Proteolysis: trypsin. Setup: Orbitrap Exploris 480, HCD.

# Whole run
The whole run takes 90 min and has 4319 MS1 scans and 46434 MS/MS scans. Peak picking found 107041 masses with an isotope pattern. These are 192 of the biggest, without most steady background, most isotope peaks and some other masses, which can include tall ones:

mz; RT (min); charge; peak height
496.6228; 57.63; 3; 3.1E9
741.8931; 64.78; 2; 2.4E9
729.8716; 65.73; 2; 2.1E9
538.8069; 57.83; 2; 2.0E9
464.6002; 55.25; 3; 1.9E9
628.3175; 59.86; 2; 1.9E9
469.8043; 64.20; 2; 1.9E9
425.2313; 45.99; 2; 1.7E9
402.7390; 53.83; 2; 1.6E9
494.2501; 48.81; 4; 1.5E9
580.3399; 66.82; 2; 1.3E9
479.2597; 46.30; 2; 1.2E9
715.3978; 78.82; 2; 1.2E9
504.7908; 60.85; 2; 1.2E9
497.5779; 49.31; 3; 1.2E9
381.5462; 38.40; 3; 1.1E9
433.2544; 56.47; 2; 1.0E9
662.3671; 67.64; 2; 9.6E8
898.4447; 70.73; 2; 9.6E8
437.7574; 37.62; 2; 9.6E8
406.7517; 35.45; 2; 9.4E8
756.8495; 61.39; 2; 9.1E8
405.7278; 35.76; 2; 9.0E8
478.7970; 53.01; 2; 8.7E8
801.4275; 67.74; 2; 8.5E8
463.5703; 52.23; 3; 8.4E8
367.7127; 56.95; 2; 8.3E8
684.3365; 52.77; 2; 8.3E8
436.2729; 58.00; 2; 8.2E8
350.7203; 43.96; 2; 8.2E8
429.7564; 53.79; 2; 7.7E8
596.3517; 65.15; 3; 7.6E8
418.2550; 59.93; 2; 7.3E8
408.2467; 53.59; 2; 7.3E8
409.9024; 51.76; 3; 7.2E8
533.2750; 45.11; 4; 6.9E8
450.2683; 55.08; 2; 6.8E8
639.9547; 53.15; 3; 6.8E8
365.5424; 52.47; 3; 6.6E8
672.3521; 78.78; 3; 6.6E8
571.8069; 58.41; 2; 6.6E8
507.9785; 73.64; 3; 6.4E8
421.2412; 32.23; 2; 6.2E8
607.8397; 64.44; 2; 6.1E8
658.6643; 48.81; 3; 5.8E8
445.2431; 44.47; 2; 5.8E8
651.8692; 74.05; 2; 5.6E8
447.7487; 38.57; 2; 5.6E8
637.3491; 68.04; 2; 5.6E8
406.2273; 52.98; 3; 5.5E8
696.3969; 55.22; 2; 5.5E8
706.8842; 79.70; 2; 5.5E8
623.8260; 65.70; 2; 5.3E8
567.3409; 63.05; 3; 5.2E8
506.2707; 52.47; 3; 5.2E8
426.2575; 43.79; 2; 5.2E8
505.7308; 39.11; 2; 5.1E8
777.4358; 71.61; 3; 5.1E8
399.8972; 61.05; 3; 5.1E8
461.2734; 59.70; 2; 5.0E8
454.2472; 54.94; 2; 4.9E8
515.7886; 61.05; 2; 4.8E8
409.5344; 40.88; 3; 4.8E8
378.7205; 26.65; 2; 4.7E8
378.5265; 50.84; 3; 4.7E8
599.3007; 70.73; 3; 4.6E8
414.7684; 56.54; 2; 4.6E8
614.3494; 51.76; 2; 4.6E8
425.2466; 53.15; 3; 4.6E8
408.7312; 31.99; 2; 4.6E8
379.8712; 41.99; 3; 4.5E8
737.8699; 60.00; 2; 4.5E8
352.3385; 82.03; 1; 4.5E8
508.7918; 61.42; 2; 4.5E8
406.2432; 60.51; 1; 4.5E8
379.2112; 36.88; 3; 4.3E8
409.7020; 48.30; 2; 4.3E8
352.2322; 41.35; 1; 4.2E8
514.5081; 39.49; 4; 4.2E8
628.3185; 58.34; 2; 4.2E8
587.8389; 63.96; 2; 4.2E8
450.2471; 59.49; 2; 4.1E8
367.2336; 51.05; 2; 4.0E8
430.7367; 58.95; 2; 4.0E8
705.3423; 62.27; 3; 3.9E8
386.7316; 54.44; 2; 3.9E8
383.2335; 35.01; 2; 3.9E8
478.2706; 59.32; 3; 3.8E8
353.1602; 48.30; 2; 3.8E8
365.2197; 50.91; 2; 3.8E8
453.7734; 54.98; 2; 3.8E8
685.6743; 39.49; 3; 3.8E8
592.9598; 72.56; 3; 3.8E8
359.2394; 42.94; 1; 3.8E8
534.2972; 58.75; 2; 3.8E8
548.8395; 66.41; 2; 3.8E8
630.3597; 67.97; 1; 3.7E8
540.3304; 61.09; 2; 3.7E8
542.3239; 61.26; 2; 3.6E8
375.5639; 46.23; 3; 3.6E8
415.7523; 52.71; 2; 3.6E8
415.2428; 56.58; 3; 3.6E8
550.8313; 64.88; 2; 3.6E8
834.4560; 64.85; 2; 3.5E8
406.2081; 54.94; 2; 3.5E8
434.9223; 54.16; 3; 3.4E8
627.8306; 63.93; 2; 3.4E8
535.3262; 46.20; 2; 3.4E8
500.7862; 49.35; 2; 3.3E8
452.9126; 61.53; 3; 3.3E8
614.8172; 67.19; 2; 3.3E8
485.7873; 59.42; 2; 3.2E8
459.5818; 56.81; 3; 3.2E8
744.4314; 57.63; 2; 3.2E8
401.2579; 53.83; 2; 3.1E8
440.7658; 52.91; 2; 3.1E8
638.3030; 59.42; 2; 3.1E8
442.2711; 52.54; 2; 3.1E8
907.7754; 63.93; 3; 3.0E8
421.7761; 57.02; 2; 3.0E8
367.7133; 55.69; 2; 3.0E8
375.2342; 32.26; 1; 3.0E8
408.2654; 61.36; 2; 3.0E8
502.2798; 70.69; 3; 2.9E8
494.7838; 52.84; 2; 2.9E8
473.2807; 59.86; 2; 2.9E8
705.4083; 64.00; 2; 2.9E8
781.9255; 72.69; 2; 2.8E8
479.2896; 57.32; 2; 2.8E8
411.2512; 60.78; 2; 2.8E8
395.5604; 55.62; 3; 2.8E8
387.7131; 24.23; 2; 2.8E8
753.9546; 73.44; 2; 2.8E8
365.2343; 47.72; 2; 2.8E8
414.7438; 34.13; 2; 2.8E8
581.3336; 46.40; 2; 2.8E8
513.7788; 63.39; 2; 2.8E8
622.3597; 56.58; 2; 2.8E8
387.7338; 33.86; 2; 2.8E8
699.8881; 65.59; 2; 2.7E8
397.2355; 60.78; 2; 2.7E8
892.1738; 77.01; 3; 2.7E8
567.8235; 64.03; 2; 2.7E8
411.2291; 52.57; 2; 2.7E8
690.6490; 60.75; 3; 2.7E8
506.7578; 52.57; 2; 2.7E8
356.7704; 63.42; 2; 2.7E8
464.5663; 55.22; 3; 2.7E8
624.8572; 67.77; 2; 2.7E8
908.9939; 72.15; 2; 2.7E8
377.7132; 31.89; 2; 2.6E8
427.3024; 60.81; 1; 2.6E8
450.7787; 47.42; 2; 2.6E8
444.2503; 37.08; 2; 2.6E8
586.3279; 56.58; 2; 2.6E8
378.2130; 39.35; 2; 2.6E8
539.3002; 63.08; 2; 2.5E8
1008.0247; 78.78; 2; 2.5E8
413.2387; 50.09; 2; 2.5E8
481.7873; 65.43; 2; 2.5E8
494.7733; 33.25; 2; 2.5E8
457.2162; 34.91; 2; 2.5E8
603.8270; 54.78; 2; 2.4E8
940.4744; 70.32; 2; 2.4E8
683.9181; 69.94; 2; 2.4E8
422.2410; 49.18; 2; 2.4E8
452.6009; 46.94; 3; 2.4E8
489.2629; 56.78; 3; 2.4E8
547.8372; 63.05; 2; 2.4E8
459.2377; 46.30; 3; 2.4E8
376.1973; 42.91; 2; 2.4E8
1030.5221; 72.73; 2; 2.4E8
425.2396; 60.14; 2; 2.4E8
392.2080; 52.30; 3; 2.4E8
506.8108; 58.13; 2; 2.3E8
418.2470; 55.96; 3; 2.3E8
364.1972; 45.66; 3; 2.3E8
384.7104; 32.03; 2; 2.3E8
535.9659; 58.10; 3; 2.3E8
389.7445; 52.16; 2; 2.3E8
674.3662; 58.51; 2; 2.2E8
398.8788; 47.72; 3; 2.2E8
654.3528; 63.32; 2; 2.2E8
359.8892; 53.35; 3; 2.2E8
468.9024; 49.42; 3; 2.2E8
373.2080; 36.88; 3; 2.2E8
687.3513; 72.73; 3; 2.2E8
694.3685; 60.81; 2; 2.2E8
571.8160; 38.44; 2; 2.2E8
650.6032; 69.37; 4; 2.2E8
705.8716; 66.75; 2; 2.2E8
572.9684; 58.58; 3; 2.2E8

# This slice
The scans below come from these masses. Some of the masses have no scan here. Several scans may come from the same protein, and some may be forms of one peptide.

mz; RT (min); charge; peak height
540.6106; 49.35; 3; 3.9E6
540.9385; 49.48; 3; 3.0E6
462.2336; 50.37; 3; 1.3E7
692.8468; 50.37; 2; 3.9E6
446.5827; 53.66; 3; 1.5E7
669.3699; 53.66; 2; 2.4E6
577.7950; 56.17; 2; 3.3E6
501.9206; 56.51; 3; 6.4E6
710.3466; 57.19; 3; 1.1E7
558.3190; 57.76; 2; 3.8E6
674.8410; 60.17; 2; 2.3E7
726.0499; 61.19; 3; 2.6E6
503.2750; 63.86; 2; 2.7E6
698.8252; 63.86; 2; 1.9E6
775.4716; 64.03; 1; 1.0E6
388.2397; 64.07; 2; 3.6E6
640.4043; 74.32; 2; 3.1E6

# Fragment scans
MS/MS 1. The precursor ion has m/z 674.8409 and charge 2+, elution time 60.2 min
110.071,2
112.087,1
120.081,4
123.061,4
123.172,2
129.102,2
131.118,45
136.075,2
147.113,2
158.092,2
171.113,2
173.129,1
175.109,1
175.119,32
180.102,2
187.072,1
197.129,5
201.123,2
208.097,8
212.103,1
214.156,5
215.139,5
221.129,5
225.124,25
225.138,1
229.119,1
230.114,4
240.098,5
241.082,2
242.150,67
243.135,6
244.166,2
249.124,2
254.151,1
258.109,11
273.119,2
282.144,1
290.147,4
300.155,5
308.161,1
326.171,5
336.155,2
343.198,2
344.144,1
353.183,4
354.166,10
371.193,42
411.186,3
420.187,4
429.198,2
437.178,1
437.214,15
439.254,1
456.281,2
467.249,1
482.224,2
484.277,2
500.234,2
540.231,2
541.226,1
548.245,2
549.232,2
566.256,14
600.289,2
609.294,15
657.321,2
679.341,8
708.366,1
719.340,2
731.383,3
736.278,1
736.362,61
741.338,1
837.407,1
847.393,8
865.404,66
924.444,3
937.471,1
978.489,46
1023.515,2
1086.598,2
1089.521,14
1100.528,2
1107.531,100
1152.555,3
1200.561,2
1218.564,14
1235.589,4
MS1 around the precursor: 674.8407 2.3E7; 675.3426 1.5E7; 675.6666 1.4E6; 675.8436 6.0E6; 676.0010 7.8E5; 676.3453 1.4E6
Assignments: 175.119 y1+, 290.147 y2+, 437.214 y3+, 566.256 y4+, 679.341 y5+, 736.362 y6+, 865.404 y7+, 978.489 y8+, 1107.531 y9+, 1235.589 y10+, 242.150 b2+, 371.193 b3+, 484.277 b4+, 158.092 y1-NH3+, 273.119 y2-NH3+, 420.187 y3-NH3+, 548.245 y4-H2O+, 549.232 y4-NH3+, 719.340 y6-NH3+, 847.393 y7-H2O+, 1089.521 y9-H2O+, 1218.564 y10-NH3+, 609.294 y10-H2O++, 225.124 b2-NH3+, 353.183 b3-H2O+, 354.166 b3-NH3+, 467.249 b4-NH3+, 214.156 a2+, 343.198 a3+, 456.281 a4+, 171.113 internal-GL, 187.072 internal-EG, 215.139 internal-EI-CO, 230.114 internal-QE-CO, 240.098 internal-QE-H2O, 243.135 internal-EI, 258.109 internal-QE, 282.144 internal-IEG-H2O, 300.155 internal-IEG, 429.198 internal-EIEG, 500.234 internal-QEIE, 112.087 immonium R-NH3, 120.081 immonium F
Match: LQEIEGLEFDR [99%]
Probably mixed in: QSLDDLSIEVSEERFEK/3 at m/z 675.33, with 147.113 y1+, 708.366 y5+, 837.407 y6+, 924.444 y7+, 1023.515 y8+, 1152.555 y9+

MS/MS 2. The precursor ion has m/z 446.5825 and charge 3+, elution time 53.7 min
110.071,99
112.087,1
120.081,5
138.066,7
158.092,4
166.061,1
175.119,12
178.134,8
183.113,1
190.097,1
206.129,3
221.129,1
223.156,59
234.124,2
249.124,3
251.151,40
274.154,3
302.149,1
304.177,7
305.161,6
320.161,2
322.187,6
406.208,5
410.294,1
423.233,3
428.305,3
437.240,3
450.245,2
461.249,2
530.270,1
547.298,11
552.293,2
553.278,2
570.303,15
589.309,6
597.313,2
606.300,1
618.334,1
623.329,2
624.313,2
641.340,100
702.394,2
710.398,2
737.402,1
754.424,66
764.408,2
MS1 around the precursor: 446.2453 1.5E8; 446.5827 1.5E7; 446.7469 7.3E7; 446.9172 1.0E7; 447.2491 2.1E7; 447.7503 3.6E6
Assignments: 175.119 y1+, 322.187 y2+, 450.245 y3+, 547.298 y4+, 274.154 y4++, 618.334 y5+, 158.092 y1-NH3+, 304.177 y2-H2O+, 305.161 y2-NH3+, 530.270 y4-NH3+, 461.249 b4-H2O+, 589.309 b5-H2O+, 702.394 b6-H2O+, 110.071 immonium H, 112.087 immonium R-NH3, 120.081 immonium F
Match: EVLHQLAPQFR [99%]
Probably mixed in: HLAFTFR/2 at m/z 446.25, with 251.151 b2+, 423.233 y3+, 570.303 b5+, 641.340 y5+, 754.424 y6+

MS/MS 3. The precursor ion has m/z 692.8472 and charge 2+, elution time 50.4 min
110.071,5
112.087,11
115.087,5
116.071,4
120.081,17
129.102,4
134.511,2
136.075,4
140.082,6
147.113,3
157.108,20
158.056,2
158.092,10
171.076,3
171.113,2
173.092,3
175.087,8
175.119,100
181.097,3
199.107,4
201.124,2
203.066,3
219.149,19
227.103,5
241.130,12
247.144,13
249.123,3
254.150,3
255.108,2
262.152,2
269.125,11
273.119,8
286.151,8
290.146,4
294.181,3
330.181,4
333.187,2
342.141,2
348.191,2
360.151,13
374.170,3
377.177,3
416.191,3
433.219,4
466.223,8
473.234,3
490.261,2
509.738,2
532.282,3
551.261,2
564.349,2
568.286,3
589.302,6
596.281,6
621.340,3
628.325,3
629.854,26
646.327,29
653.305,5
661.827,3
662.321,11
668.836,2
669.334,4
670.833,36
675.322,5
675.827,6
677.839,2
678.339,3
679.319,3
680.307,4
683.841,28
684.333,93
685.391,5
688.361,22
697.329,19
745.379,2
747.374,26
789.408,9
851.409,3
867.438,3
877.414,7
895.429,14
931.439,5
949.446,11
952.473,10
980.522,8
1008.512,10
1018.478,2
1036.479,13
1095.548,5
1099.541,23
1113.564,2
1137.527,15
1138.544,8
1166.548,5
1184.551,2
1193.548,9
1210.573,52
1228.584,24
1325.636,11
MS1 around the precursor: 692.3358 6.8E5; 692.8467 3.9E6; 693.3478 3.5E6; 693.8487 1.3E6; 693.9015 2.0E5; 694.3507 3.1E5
Assignments: 175.119 y1+, 290.146 y2+, 377.177 y3+, 490.261 y4+, 688.361 y6+, 789.408 y7+, 952.473 y8+, 1099.541 y9+, 1228.584 y10+, 286.151 b2+, 433.219 b3+, 596.281 b4+, 697.329 b5+, 895.429 b7+, 1008.512 b8+, 1095.548 b9+, 1210.573 b10+, 157.108 y1-H2O+, 158.092 y1-NH3+, 273.119 y2-NH3+, 360.151 y3-NH3+, 473.234 y4-NH3+, 269.125 b2-NH3+, 416.191 b3-NH3+, 679.319 b5-H2O+, 680.307 b5-NH3+, 877.414 b7-H2O+, 1193.548 b10-NH3+, 568.286 a4+, 669.334 a5+, 867.438 a7+, 980.522 a8+, 683.841 parent-H2O++, 684.333 parent-NH3++, 171.113 internal-TP-CO, 181.097 internal-TP-H2O, 199.107 internal-TP, 201.124 internal-LS, 203.066 internal-SD, 112.087 immonium R-NH3, 120.081 immonium F, 136.075 immonium Y
Match: REFYTPTLSDR [99%]

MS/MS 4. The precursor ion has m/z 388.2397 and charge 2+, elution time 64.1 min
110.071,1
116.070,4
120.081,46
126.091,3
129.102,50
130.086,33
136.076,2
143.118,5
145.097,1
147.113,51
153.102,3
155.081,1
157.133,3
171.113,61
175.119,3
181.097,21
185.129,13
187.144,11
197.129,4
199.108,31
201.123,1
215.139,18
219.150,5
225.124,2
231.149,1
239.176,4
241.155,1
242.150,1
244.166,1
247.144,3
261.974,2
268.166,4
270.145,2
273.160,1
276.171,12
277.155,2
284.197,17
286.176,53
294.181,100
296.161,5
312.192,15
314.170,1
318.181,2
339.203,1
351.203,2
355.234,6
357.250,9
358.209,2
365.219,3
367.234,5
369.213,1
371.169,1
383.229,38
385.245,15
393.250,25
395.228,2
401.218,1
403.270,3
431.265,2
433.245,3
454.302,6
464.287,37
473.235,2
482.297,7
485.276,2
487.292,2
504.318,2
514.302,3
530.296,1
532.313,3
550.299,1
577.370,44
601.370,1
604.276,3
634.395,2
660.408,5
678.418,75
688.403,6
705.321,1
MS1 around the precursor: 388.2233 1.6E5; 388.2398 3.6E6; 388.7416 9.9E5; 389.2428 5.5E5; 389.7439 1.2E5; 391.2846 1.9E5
Assignments: 147.113 y1+, 294.181 y2+, 393.250 y3+, 464.287 y4+, 577.370 y5+, 678.418 y6+, 199.108 b2+, 312.192 b3+, 383.229 b4+, 482.297 b5+, 129.102 y1-H2O+, 130.086 y1-NH3+, 276.171 y2-H2O+, 277.155 y2-NH3+, 660.408 y6-H2O+, 181.097 b2-H2O+, 365.219 b4-H2O+, 171.113 a2+, 284.197 a3+, 355.234 a4+, 454.302 a5+, 157.133 internal-LA-CO, 185.129 internal-LA, 187.144 internal-TL-CO, 197.129 internal-TL-H2O, 215.139 internal-TL, 219.150 internal-VF-CO, 247.144 internal-VF, 268.166 internal-TLA-H2O, 286.176 internal-TLA, 318.181 internal-AVF, 385.245 internal-TLAV, 431.265 internal-LAVF, 120.081 immonium F
Match: PTLAVFK [99%]

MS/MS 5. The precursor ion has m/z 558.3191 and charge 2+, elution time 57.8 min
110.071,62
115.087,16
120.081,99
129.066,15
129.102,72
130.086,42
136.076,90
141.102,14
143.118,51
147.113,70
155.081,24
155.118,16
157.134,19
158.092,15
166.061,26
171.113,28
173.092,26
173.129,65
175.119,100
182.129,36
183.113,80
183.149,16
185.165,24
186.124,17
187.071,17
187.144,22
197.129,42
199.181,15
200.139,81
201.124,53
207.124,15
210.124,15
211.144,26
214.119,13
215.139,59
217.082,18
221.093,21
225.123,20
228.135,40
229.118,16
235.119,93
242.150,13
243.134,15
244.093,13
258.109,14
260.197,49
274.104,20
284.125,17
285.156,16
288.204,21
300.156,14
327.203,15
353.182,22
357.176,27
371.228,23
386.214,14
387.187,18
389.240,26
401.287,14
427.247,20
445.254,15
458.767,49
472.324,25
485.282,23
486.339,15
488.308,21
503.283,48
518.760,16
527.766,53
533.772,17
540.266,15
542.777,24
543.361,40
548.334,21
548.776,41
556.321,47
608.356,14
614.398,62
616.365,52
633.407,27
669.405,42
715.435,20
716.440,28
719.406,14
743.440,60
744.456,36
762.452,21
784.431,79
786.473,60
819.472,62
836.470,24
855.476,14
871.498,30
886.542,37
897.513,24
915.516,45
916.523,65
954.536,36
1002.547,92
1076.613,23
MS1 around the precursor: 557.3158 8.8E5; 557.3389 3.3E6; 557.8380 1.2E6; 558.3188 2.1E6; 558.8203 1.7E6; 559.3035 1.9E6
Assignments: 147.113 y1+, 260.197 y2+, 389.240 y3+, 503.283 y4+, 616.365 y5+, 786.473 y7+, 915.516 y8+, 1002.547 y9+, 201.124 b2+, 387.187 b4+, 129.102 y1-H2O+, 130.086 y1-NH3+, 371.228 y3-H2O+, 897.513 y8-H2O+, 183.113 b2-H2O+, 173.129 a2+, 274.104 internal-SEG, 300.156 internal-EGI, 357.176 internal-INE
Match: ISEGIINELK [99%]
Probably mixed in: YGIDLAVNPR/2 at m/z 559.30, with 175.119 y1+, 221.093 b2+, 386.214 y3+, 485.282 y4+, 556.321 y5+, 669.405 y6+, 784.431 y7+, 954.536 y9+

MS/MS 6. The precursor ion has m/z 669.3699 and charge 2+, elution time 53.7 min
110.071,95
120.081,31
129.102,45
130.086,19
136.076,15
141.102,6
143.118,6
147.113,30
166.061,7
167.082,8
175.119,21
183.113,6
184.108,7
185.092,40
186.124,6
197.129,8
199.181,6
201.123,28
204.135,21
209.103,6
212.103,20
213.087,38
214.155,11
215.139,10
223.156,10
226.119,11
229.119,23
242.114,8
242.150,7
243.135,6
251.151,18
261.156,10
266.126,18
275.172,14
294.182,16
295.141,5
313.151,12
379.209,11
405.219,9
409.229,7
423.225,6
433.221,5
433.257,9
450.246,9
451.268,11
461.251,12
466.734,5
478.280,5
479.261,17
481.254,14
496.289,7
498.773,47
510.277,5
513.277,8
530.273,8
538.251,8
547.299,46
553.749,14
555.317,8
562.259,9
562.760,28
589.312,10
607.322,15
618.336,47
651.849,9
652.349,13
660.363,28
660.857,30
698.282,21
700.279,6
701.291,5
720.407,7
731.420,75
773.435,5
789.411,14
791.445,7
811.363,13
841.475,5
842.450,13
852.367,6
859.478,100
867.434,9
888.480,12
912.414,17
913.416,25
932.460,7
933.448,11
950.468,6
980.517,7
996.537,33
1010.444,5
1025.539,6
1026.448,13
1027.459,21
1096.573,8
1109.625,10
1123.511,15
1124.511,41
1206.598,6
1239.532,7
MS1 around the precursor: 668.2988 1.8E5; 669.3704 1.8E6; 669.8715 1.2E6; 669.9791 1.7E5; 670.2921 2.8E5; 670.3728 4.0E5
Same neutral mass as scan 2, in a different charge state and at about the same time. Recurring here: that scan's y1+, y3+, y4+ and y5+.
Assignments: 175.119 y1+, 450.246 y3+, 547.299 y4+, 618.336 y5+, 731.420 y6+, 859.478 y7+, 996.537 y8+, 498.773 y8++, 1109.625 y9+, 555.317 y9++, 229.119 b2+, 479.261 b4+, 607.322 b5+, 720.407 b6+, 791.445 b7+, 433.221 y3-NH3+, 530.273 y4-NH3+, 842.450 y7-NH3+, 461.251 b4-H2O+, 589.312 b5-H2O+, 773.435 b7-H2O+, 201.123 a2+, 451.268 a4+, 660.363 parent-H2O++, 660.857 parent-NH3++, 214.155 internal-QL-CO, 223.156 internal-LH-CO, 226.119 internal-PQ, 242.150 internal-QL, 251.151 internal-LH, 266.126 internal-HQ, 379.209 internal-LHQ, 478.280 internal-VLHQ, 110.071 immonium H, 120.081 immonium F
Match: EVLHQLAPQFR [99%]

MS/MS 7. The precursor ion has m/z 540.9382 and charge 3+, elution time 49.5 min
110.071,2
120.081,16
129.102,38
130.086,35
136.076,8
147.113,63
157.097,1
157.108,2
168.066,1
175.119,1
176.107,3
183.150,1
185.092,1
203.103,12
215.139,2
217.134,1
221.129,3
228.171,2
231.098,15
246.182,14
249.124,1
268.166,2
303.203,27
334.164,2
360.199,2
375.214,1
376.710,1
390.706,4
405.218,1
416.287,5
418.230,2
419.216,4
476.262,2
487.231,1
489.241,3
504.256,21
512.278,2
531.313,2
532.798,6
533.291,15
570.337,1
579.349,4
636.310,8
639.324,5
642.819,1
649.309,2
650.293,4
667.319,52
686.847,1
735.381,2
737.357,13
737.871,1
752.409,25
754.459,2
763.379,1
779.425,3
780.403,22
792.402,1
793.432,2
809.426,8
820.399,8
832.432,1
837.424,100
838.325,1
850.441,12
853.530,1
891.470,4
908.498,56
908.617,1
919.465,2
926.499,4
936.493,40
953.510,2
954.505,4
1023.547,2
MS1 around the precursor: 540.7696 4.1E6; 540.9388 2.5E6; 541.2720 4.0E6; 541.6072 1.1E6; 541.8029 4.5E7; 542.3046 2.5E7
Assignments: 147.113 y1+, 246.182 y2+, 303.203 y3+, 418.230 y4+, 531.313 y5+, 686.847 y12++, 249.124 b2+, 129.102 y1-H2O+, 130.086 y1-NH3+, 228.171 y2-H2O+, 642.819 y11-NH3++, 221.129 a2+, 110.071 immonium H, 120.081 immonium F, 136.076 immonium Y
Match: FTAQQHVYDIN[Deamidated]GVK [99%]

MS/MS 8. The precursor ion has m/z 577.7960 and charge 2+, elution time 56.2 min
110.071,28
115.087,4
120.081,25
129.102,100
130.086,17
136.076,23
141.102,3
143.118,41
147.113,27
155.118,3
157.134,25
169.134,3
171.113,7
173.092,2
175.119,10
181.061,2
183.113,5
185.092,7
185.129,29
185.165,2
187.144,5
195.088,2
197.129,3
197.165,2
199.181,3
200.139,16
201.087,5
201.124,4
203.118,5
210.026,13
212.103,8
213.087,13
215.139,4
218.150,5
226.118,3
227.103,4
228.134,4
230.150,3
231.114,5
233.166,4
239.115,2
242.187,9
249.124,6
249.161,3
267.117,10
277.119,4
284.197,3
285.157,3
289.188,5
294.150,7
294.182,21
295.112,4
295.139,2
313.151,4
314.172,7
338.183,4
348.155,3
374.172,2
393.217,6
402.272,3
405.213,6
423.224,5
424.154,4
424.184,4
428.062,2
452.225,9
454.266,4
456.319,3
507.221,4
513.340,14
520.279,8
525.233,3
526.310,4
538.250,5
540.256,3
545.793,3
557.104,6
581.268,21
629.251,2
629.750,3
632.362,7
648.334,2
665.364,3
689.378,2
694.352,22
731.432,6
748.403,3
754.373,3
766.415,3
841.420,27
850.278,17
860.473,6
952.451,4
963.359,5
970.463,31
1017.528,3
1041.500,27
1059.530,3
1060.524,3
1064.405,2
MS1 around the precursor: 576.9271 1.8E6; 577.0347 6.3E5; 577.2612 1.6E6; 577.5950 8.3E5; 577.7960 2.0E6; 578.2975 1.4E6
Assignments: 175.119 y1+, 338.183 y2+, 452.225 y3+, 581.268 y4+, 694.352 y5+, 841.420 y6+, 970.463 y7+, 1041.500 y8+, 185.129 b2+, 314.172 b3+, 952.451 y7-H2O+, 157.134 a2+, 348.155 internal-AEF, 120.081 immonium F, 136.076 immonium Y
Match: IAEFIENYR [99%]

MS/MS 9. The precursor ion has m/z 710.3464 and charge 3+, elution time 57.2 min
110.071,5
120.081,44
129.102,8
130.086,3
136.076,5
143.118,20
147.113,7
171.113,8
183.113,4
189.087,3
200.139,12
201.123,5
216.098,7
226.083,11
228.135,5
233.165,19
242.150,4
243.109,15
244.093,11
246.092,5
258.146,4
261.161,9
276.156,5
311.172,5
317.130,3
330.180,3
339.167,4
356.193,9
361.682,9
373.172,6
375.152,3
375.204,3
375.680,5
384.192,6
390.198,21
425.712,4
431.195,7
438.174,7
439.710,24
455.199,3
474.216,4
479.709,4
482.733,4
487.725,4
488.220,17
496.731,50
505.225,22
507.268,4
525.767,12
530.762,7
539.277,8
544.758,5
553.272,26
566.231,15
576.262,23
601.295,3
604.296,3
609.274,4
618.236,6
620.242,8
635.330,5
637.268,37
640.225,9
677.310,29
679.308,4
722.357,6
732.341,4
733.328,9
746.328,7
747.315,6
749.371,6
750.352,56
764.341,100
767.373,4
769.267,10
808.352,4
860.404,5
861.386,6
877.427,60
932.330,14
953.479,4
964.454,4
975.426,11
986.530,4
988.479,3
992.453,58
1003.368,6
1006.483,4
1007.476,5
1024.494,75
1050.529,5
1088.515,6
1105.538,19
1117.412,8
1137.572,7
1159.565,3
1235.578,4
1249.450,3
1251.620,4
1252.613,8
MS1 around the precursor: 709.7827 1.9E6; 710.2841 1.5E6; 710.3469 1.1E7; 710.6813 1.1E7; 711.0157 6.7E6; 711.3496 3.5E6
Assignments: 147.113 y1+, 276.156 y2+, 390.198 y3+, 505.225 y4+, 576.262 y5+, 677.310 y6+, 764.341 y7+, 877.427 y8+, 1024.494 y9+, 1137.572 y10+, 1251.620 y11+, 244.093 b2+, 438.174 b4+, 566.231 b5+, 637.268 b6+, 750.352 b7+, 375.680 b7++, 439.710 b8++, 992.453 b9+, 496.731 b9++, 1105.538 b10+, 553.272 b10++, 1252.613 b11+, 129.102 y1-H2O+, 130.086 y1-NH3+, 258.146 y2-H2O+, 373.172 y3-NH3+, 746.328 y7-H2O+, 747.315 y7-NH3+, 1006.483 y9-H2O+, 1007.476 y9-NH3+, 226.083 b2-H2O+, 620.242 b6-NH3+, 732.341 b7-H2O+, 733.328 b7-NH3+, 860.404 b8-H2O+, 861.386 b8-NH3+, 431.195 b8-NH3++, 975.426 b9-NH3+, 487.725 b9-H2O++, 488.220 b9-NH3++, 1088.515 b10-NH3+, 544.758 b10-NH3++, 1235.578 b11-NH3+, 216.098 a2+, 609.274 a6+, 722.357 a7+, 964.454 a9+, 183.113 internal-IS-H2O, 189.087 internal-ST, 200.139 internal-NI-CO, 201.123 internal-IS, 228.135 internal-NI, 233.165 internal-IF-CO, 242.150 internal-IQ, 243.109 internal-QN, 261.161 internal-IF, 356.193 internal-IQN, 375.152 internal-STAD, 375.204 internal-NIF, 110.071 immonium H, 120.081 immonium F
Match: NEGHQAIQNIFISTADNEK [99%]

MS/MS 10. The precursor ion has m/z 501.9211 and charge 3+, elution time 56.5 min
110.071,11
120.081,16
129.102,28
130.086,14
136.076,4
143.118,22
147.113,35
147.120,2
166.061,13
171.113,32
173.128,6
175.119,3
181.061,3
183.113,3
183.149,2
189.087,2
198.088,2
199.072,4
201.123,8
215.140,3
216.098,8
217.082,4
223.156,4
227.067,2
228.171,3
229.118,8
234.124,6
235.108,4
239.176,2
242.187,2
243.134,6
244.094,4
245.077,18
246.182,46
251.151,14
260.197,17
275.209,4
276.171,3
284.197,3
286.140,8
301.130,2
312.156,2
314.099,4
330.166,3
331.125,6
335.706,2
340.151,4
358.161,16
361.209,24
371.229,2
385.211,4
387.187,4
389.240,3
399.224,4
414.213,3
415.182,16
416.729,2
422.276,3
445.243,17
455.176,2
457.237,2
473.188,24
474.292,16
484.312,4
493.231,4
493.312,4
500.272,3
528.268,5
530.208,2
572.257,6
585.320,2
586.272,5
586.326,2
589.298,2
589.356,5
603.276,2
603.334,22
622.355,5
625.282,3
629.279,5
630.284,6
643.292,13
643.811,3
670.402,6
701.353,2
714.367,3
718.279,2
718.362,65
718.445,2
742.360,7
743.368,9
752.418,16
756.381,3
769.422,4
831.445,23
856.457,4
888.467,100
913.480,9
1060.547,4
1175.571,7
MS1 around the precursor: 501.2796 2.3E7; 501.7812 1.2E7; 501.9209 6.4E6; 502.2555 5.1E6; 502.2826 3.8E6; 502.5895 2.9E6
Assignments: 147.113 y1+, 275.209 y2+, 422.276 y3+, 493.312 y4+, 622.355 y5+, 769.422 y6+, 385.211 y6++, 856.457 y7+, 913.480 y8+, 457.237 y8++, 1060.547 y9+, 1175.571 y10+, 201.123 b2+, 129.102 y1-H2O+, 130.086 y1-NH3+, 643.811 y11-NH3++, 183.113 b2-H2O+, 312.156 b3-NH3+, 630.284 b6-H2O+, 173.128 a2+, 120.081 immonium F
Match: ISQDFGSFEAFKK [99%]
Probably mixed in: IGIDEIDVK/2 at m/z 501.28, with 171.113 b2+, 246.182 y2+, 284.197 b3+, 361.209 y3+, 399.224 b4+, 474.292 y4+, 528.268 b5+, 603.334 y5+, 718.362 y6+, 756.381 b7+, 831.445 y7+, 888.467 y8+

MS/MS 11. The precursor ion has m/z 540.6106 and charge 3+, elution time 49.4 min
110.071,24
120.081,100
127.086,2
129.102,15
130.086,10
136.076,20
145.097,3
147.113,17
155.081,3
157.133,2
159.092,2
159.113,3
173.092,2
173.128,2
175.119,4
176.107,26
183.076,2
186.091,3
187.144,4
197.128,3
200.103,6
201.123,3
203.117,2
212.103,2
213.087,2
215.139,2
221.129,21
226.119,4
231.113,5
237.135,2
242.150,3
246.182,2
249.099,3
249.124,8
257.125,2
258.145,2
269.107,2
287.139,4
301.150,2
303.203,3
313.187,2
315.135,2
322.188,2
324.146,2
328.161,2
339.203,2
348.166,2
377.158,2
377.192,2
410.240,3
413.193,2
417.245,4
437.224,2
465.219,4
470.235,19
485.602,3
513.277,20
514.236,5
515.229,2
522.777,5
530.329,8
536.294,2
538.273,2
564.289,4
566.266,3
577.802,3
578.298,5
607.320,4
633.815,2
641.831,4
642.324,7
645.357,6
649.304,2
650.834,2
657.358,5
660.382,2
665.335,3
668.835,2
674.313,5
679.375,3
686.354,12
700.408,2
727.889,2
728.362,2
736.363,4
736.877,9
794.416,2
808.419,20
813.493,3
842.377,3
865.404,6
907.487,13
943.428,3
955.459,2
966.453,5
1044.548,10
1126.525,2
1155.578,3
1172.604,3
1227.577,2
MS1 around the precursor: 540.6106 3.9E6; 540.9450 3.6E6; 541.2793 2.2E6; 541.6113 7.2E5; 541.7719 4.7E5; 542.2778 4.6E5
Against scan 7, this peptide measures about 0.98 Da lighter. Recurring here: that scan's b2+, y1+, y2+ and y3+. Moved by the same mass, divided by the ion's charge: that scan's y4+ to 417.245, y5+ to 530.329, y12++ to 686.354.
Assignments: 147.113 y1+, 246.182 y2+, 303.203 y3+, 417.245 y4+, 530.329 y5+, 645.357 y6+, 808.419 y7+, 907.487 y8+, 1044.548 y9+, 522.777 y9++, 1172.604 y10+, 650.834 y11++, 686.354 y12++, 736.877 y13++, 249.124 b2+, 129.102 y1-H2O+, 130.086 y1-NH3+, 1155.578 y10-NH3+, 577.802 y10-H2O++, 578.298 y10-NH3++, 641.831 y11-H2O++, 642.324 y11-NH3++, 231.113 b2-H2O+, 348.166 b6-H2O++, 221.129 a2+, 145.097 internal-TA-CO, 155.081 internal-TA-H2O, 173.092 internal-TA, 200.103 internal-AQ, 237.135 internal-HV, 257.125 internal-QQ, 301.150 internal-TAQ, 328.161 internal-AQQ, 465.219 internal-AQQH, 515.229 internal-HVYD, 110.071 immonium H, 120.081 immonium F, 136.076 immonium Y
Match: FTAQQHVYDINGVK [99%]

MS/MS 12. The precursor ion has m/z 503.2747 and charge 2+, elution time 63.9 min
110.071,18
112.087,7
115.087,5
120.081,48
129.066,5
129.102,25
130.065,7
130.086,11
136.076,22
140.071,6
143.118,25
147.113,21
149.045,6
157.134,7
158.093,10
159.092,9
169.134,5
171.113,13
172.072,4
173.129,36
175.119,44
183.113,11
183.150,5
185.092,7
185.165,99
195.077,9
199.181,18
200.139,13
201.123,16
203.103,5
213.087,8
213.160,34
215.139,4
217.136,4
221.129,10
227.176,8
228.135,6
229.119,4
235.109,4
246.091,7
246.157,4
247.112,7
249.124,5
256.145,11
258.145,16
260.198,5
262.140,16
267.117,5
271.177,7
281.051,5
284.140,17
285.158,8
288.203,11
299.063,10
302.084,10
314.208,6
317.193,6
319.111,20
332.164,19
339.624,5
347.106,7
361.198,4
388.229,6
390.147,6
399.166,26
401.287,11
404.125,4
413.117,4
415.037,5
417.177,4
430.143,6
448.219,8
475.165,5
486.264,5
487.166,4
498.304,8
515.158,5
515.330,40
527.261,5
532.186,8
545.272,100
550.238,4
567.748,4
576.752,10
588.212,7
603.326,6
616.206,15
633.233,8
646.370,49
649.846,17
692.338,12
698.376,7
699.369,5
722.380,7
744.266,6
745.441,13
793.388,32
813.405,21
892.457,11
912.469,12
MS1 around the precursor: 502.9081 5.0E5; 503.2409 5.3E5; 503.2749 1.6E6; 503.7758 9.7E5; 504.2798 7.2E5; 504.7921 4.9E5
Assignments: 147.113 y1+, 262.140 y2+, 448.219 y3+, 545.272 y4+, 692.338 y5+, 793.388 y6+, 892.457 y7+, 213.160 b2+, 314.208 b3+, 129.102 y1-H2O+, 130.086 y1-NH3+, 527.261 y4-H2O+, 185.165 a2+, 399.166 internal-PWD, 120.081 immonium F, 159.092 immonium W
Match: IVTFPWDK [99%]

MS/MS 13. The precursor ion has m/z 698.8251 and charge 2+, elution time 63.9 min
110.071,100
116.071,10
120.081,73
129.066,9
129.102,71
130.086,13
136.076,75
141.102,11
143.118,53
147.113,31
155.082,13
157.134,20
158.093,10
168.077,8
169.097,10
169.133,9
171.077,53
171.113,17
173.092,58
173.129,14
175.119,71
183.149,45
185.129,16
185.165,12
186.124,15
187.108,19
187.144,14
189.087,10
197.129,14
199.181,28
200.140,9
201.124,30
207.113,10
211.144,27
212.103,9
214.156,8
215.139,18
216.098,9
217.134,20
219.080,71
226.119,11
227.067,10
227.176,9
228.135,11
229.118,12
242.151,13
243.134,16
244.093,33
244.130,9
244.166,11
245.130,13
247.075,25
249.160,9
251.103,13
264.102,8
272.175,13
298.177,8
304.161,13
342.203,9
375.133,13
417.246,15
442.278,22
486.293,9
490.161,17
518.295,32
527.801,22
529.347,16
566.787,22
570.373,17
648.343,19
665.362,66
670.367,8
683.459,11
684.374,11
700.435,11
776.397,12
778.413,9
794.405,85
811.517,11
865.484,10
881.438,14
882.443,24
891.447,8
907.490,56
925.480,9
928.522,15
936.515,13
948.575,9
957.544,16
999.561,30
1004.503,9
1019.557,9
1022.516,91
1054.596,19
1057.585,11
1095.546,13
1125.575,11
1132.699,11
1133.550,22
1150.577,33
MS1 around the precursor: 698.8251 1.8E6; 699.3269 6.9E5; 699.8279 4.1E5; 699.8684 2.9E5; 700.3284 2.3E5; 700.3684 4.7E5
Assignments: 175.119 y1+, 304.161 y2+, 417.246 y3+, 518.295 y4+, 665.362 y5+, 794.405 y6+, 907.490 y7+, 1022.516 y8+, 1150.577 y9+, 247.075 b2+, 375.133 b3+, 490.161 b4+, 158.093 y1-NH3+, 776.397 y6-H2O+, 1004.503 y8-H2O+, 1133.550 y9-NH3+, 566.787 y9-H2O++, 219.080 a2+, 120.081 immonium F
Match: DMQDIEFTIER [99%]

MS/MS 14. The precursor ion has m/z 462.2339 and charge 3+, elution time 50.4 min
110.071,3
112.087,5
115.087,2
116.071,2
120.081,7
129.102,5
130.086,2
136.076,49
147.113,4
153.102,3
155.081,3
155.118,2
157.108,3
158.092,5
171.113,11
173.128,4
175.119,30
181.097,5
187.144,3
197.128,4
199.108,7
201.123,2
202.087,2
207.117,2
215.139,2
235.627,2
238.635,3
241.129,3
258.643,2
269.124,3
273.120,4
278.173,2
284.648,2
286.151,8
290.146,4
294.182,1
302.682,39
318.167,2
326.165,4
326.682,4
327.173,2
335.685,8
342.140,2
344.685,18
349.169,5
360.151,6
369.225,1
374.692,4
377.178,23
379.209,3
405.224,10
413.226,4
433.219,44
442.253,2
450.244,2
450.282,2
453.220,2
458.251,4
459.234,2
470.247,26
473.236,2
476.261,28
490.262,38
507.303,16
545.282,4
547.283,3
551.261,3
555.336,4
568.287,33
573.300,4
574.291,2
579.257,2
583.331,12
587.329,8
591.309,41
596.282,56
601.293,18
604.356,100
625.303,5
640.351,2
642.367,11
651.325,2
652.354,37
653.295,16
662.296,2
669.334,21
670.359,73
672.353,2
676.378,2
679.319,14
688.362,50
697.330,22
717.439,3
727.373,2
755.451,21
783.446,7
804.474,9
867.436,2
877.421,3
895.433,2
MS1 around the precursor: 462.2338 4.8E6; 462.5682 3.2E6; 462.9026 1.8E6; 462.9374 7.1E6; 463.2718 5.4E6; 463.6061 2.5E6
The same neutral mass as scan 3, at another charge and at about the same time. The peaks in common include scan 3's b4+, b5+, b7+, y1+, y2+, y3+, y4+ and y6+.
Assignments: 175.119 y1+, 290.146 y2+, 377.178 y3+, 490.262 y4+, 591.309 y5+, 688.362 y6+, 344.685 y6++, 286.151 b2+, 433.219 b3+, 596.282 b4+, 697.330 b5+, 349.169 b5++, 895.433 b7+, 157.108 y1-H2O+, 158.092 y1-NH3+, 273.120 y2-NH3+, 360.151 y3-NH3+, 473.236 y4-NH3+, 573.300 y5-H2O+, 269.124 b2-NH3+, 579.257 b4-NH3+, 679.319 b5-H2O+, 877.421 b7-H2O+, 405.224 a3+, 568.287 a4+, 669.334 a5+, 867.436 a7+, 171.113 internal-TP-CO, 173.128 internal-LS-CO, 181.097 internal-TP-H2O, 187.144 internal-TL-CO, 197.128 internal-TL-H2O, 199.108 internal-TP, 201.123 internal-LS, 215.139 internal-TL, 112.087 immonium R-NH3, 120.081 immonium F, 136.076 immonium Y
Match: REFYTPTLSDR [99%]
Probably mixed in: RAGQGLSIPGFRK/3 at m/z 462.94, with 147.113 y1+, 413.226 b4+, 450.282 y3+, 470.247 b5+, 507.303 y4+, 583.331 b6+, 604.356 y5+, 670.359 b7+, 717.439 y6+, 783.446 b8+, 804.474 y7+

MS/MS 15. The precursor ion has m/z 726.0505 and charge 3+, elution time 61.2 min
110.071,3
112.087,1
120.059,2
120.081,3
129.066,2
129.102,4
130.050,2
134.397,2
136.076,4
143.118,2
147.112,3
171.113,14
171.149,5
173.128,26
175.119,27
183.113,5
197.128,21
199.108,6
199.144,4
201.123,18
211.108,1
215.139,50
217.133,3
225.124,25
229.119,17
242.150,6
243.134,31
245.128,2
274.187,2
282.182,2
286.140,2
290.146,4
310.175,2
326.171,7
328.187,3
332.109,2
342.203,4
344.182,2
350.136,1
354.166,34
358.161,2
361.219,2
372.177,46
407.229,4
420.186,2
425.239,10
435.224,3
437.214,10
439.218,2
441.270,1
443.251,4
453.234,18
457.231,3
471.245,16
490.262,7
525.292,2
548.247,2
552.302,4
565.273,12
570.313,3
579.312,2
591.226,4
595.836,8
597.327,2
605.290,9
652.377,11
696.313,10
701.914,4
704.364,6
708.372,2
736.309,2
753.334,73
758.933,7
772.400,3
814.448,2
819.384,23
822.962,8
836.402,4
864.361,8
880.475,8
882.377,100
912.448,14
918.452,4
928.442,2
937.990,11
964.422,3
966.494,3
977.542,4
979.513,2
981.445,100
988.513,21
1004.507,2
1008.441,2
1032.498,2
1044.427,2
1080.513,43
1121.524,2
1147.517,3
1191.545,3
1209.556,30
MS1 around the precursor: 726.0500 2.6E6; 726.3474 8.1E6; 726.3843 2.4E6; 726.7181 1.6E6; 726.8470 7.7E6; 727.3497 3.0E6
Assignments: 175.119 y1+, 274.187 y2+, 977.542 y9+, 595.836 y11++, 652.377 y12++, 701.914 y13++, 758.933 y14++, 822.962 y15++, 937.990 y17++, 988.513 y18++, 201.123 b2+, 814.448 y15-NH3++, 979.513 y18-H2O++, 183.113 b2-H2O+, 836.402 b16-NH3++, 173.128 a2+, 112.087 immonium R-NH3, 120.081 immonium F
Match: SLTDDQNVLGRPSGFTITVR [99%]

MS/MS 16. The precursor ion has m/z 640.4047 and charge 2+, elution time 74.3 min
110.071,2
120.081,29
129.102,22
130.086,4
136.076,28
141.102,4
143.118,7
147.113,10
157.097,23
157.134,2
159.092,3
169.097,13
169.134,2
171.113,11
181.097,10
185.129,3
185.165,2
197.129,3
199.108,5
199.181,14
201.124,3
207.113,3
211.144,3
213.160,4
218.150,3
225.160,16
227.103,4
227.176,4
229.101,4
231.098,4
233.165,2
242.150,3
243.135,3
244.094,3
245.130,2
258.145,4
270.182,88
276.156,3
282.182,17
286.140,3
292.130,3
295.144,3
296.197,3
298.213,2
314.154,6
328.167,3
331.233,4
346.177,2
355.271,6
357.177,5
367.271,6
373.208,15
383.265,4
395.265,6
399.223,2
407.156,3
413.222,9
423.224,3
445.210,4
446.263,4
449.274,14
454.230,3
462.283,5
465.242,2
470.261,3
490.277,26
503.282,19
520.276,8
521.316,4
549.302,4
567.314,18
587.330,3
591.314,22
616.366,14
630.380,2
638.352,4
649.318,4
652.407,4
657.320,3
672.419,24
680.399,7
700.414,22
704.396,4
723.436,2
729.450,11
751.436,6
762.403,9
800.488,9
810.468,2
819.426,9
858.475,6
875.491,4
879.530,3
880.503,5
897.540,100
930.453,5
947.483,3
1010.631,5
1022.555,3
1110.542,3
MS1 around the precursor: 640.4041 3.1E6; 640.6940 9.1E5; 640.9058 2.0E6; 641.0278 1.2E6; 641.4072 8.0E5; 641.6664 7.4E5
Assignments: 147.113 y1+, 218.150 y2+, 331.233 y3+, 446.263 y4+, 503.282 y5+, 616.366 y6+, 729.450 y7+, 800.488 y8+, 897.540 y9+, 449.274 y9++, 1010.631 y10+, 157.097 b2+, 270.182 b3+, 383.265 b4+, 130.086 y1-NH3+, 201.124 y2-NH3+, 879.530 y9-H2O+, 129.102 a2+, 355.271 a4+, 282.182 internal-IPA, 286.140 internal-IGD, 298.213 internal-ALI, 357.177 internal-GDLA, 395.265 internal-LIPA, 399.223 internal-LIGD, 567.314 internal-PALIGD
Match: GVLIPALIGDLAK [99%]
Probably mixed in: RFSVPIPTFIIEFPEK/3 at m/z 640.69, with 276.156 y2+, 373.208 y3+, 490.277 b4+, 520.276 y4+, 587.330 b5+, 649.318 y5+, 700.414 b6+, 762.403 y6+, 875.491 y7+, 1022.555 y8+

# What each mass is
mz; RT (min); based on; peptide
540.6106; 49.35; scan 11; FTAQQHVYDINGVK
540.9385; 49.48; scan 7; FTAQQHVYDIN[Deamidated]GVK
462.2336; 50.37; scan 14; REFYTPTLSDR
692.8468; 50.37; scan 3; REFYTPTLSDR
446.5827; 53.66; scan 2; EVLHQLAPQFR
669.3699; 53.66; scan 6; EVLHQLAPQFR
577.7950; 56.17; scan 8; IAEFIENYR
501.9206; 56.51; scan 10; ISQDFGSFEAFKK
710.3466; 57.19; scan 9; NEGHQAIQNIFISTADNEK
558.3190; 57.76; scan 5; ISEGIINELK
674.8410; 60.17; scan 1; LQEIEGLEFDR
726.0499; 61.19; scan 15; SLTDDQNVLGRPSGFTITVR
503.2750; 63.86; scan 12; IVTFPWDK
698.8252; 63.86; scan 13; DMQDIEFTIER
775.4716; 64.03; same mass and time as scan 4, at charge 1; PTLAVFK
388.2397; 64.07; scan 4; PTLAVFK
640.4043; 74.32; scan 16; GVLIPALIGDLAK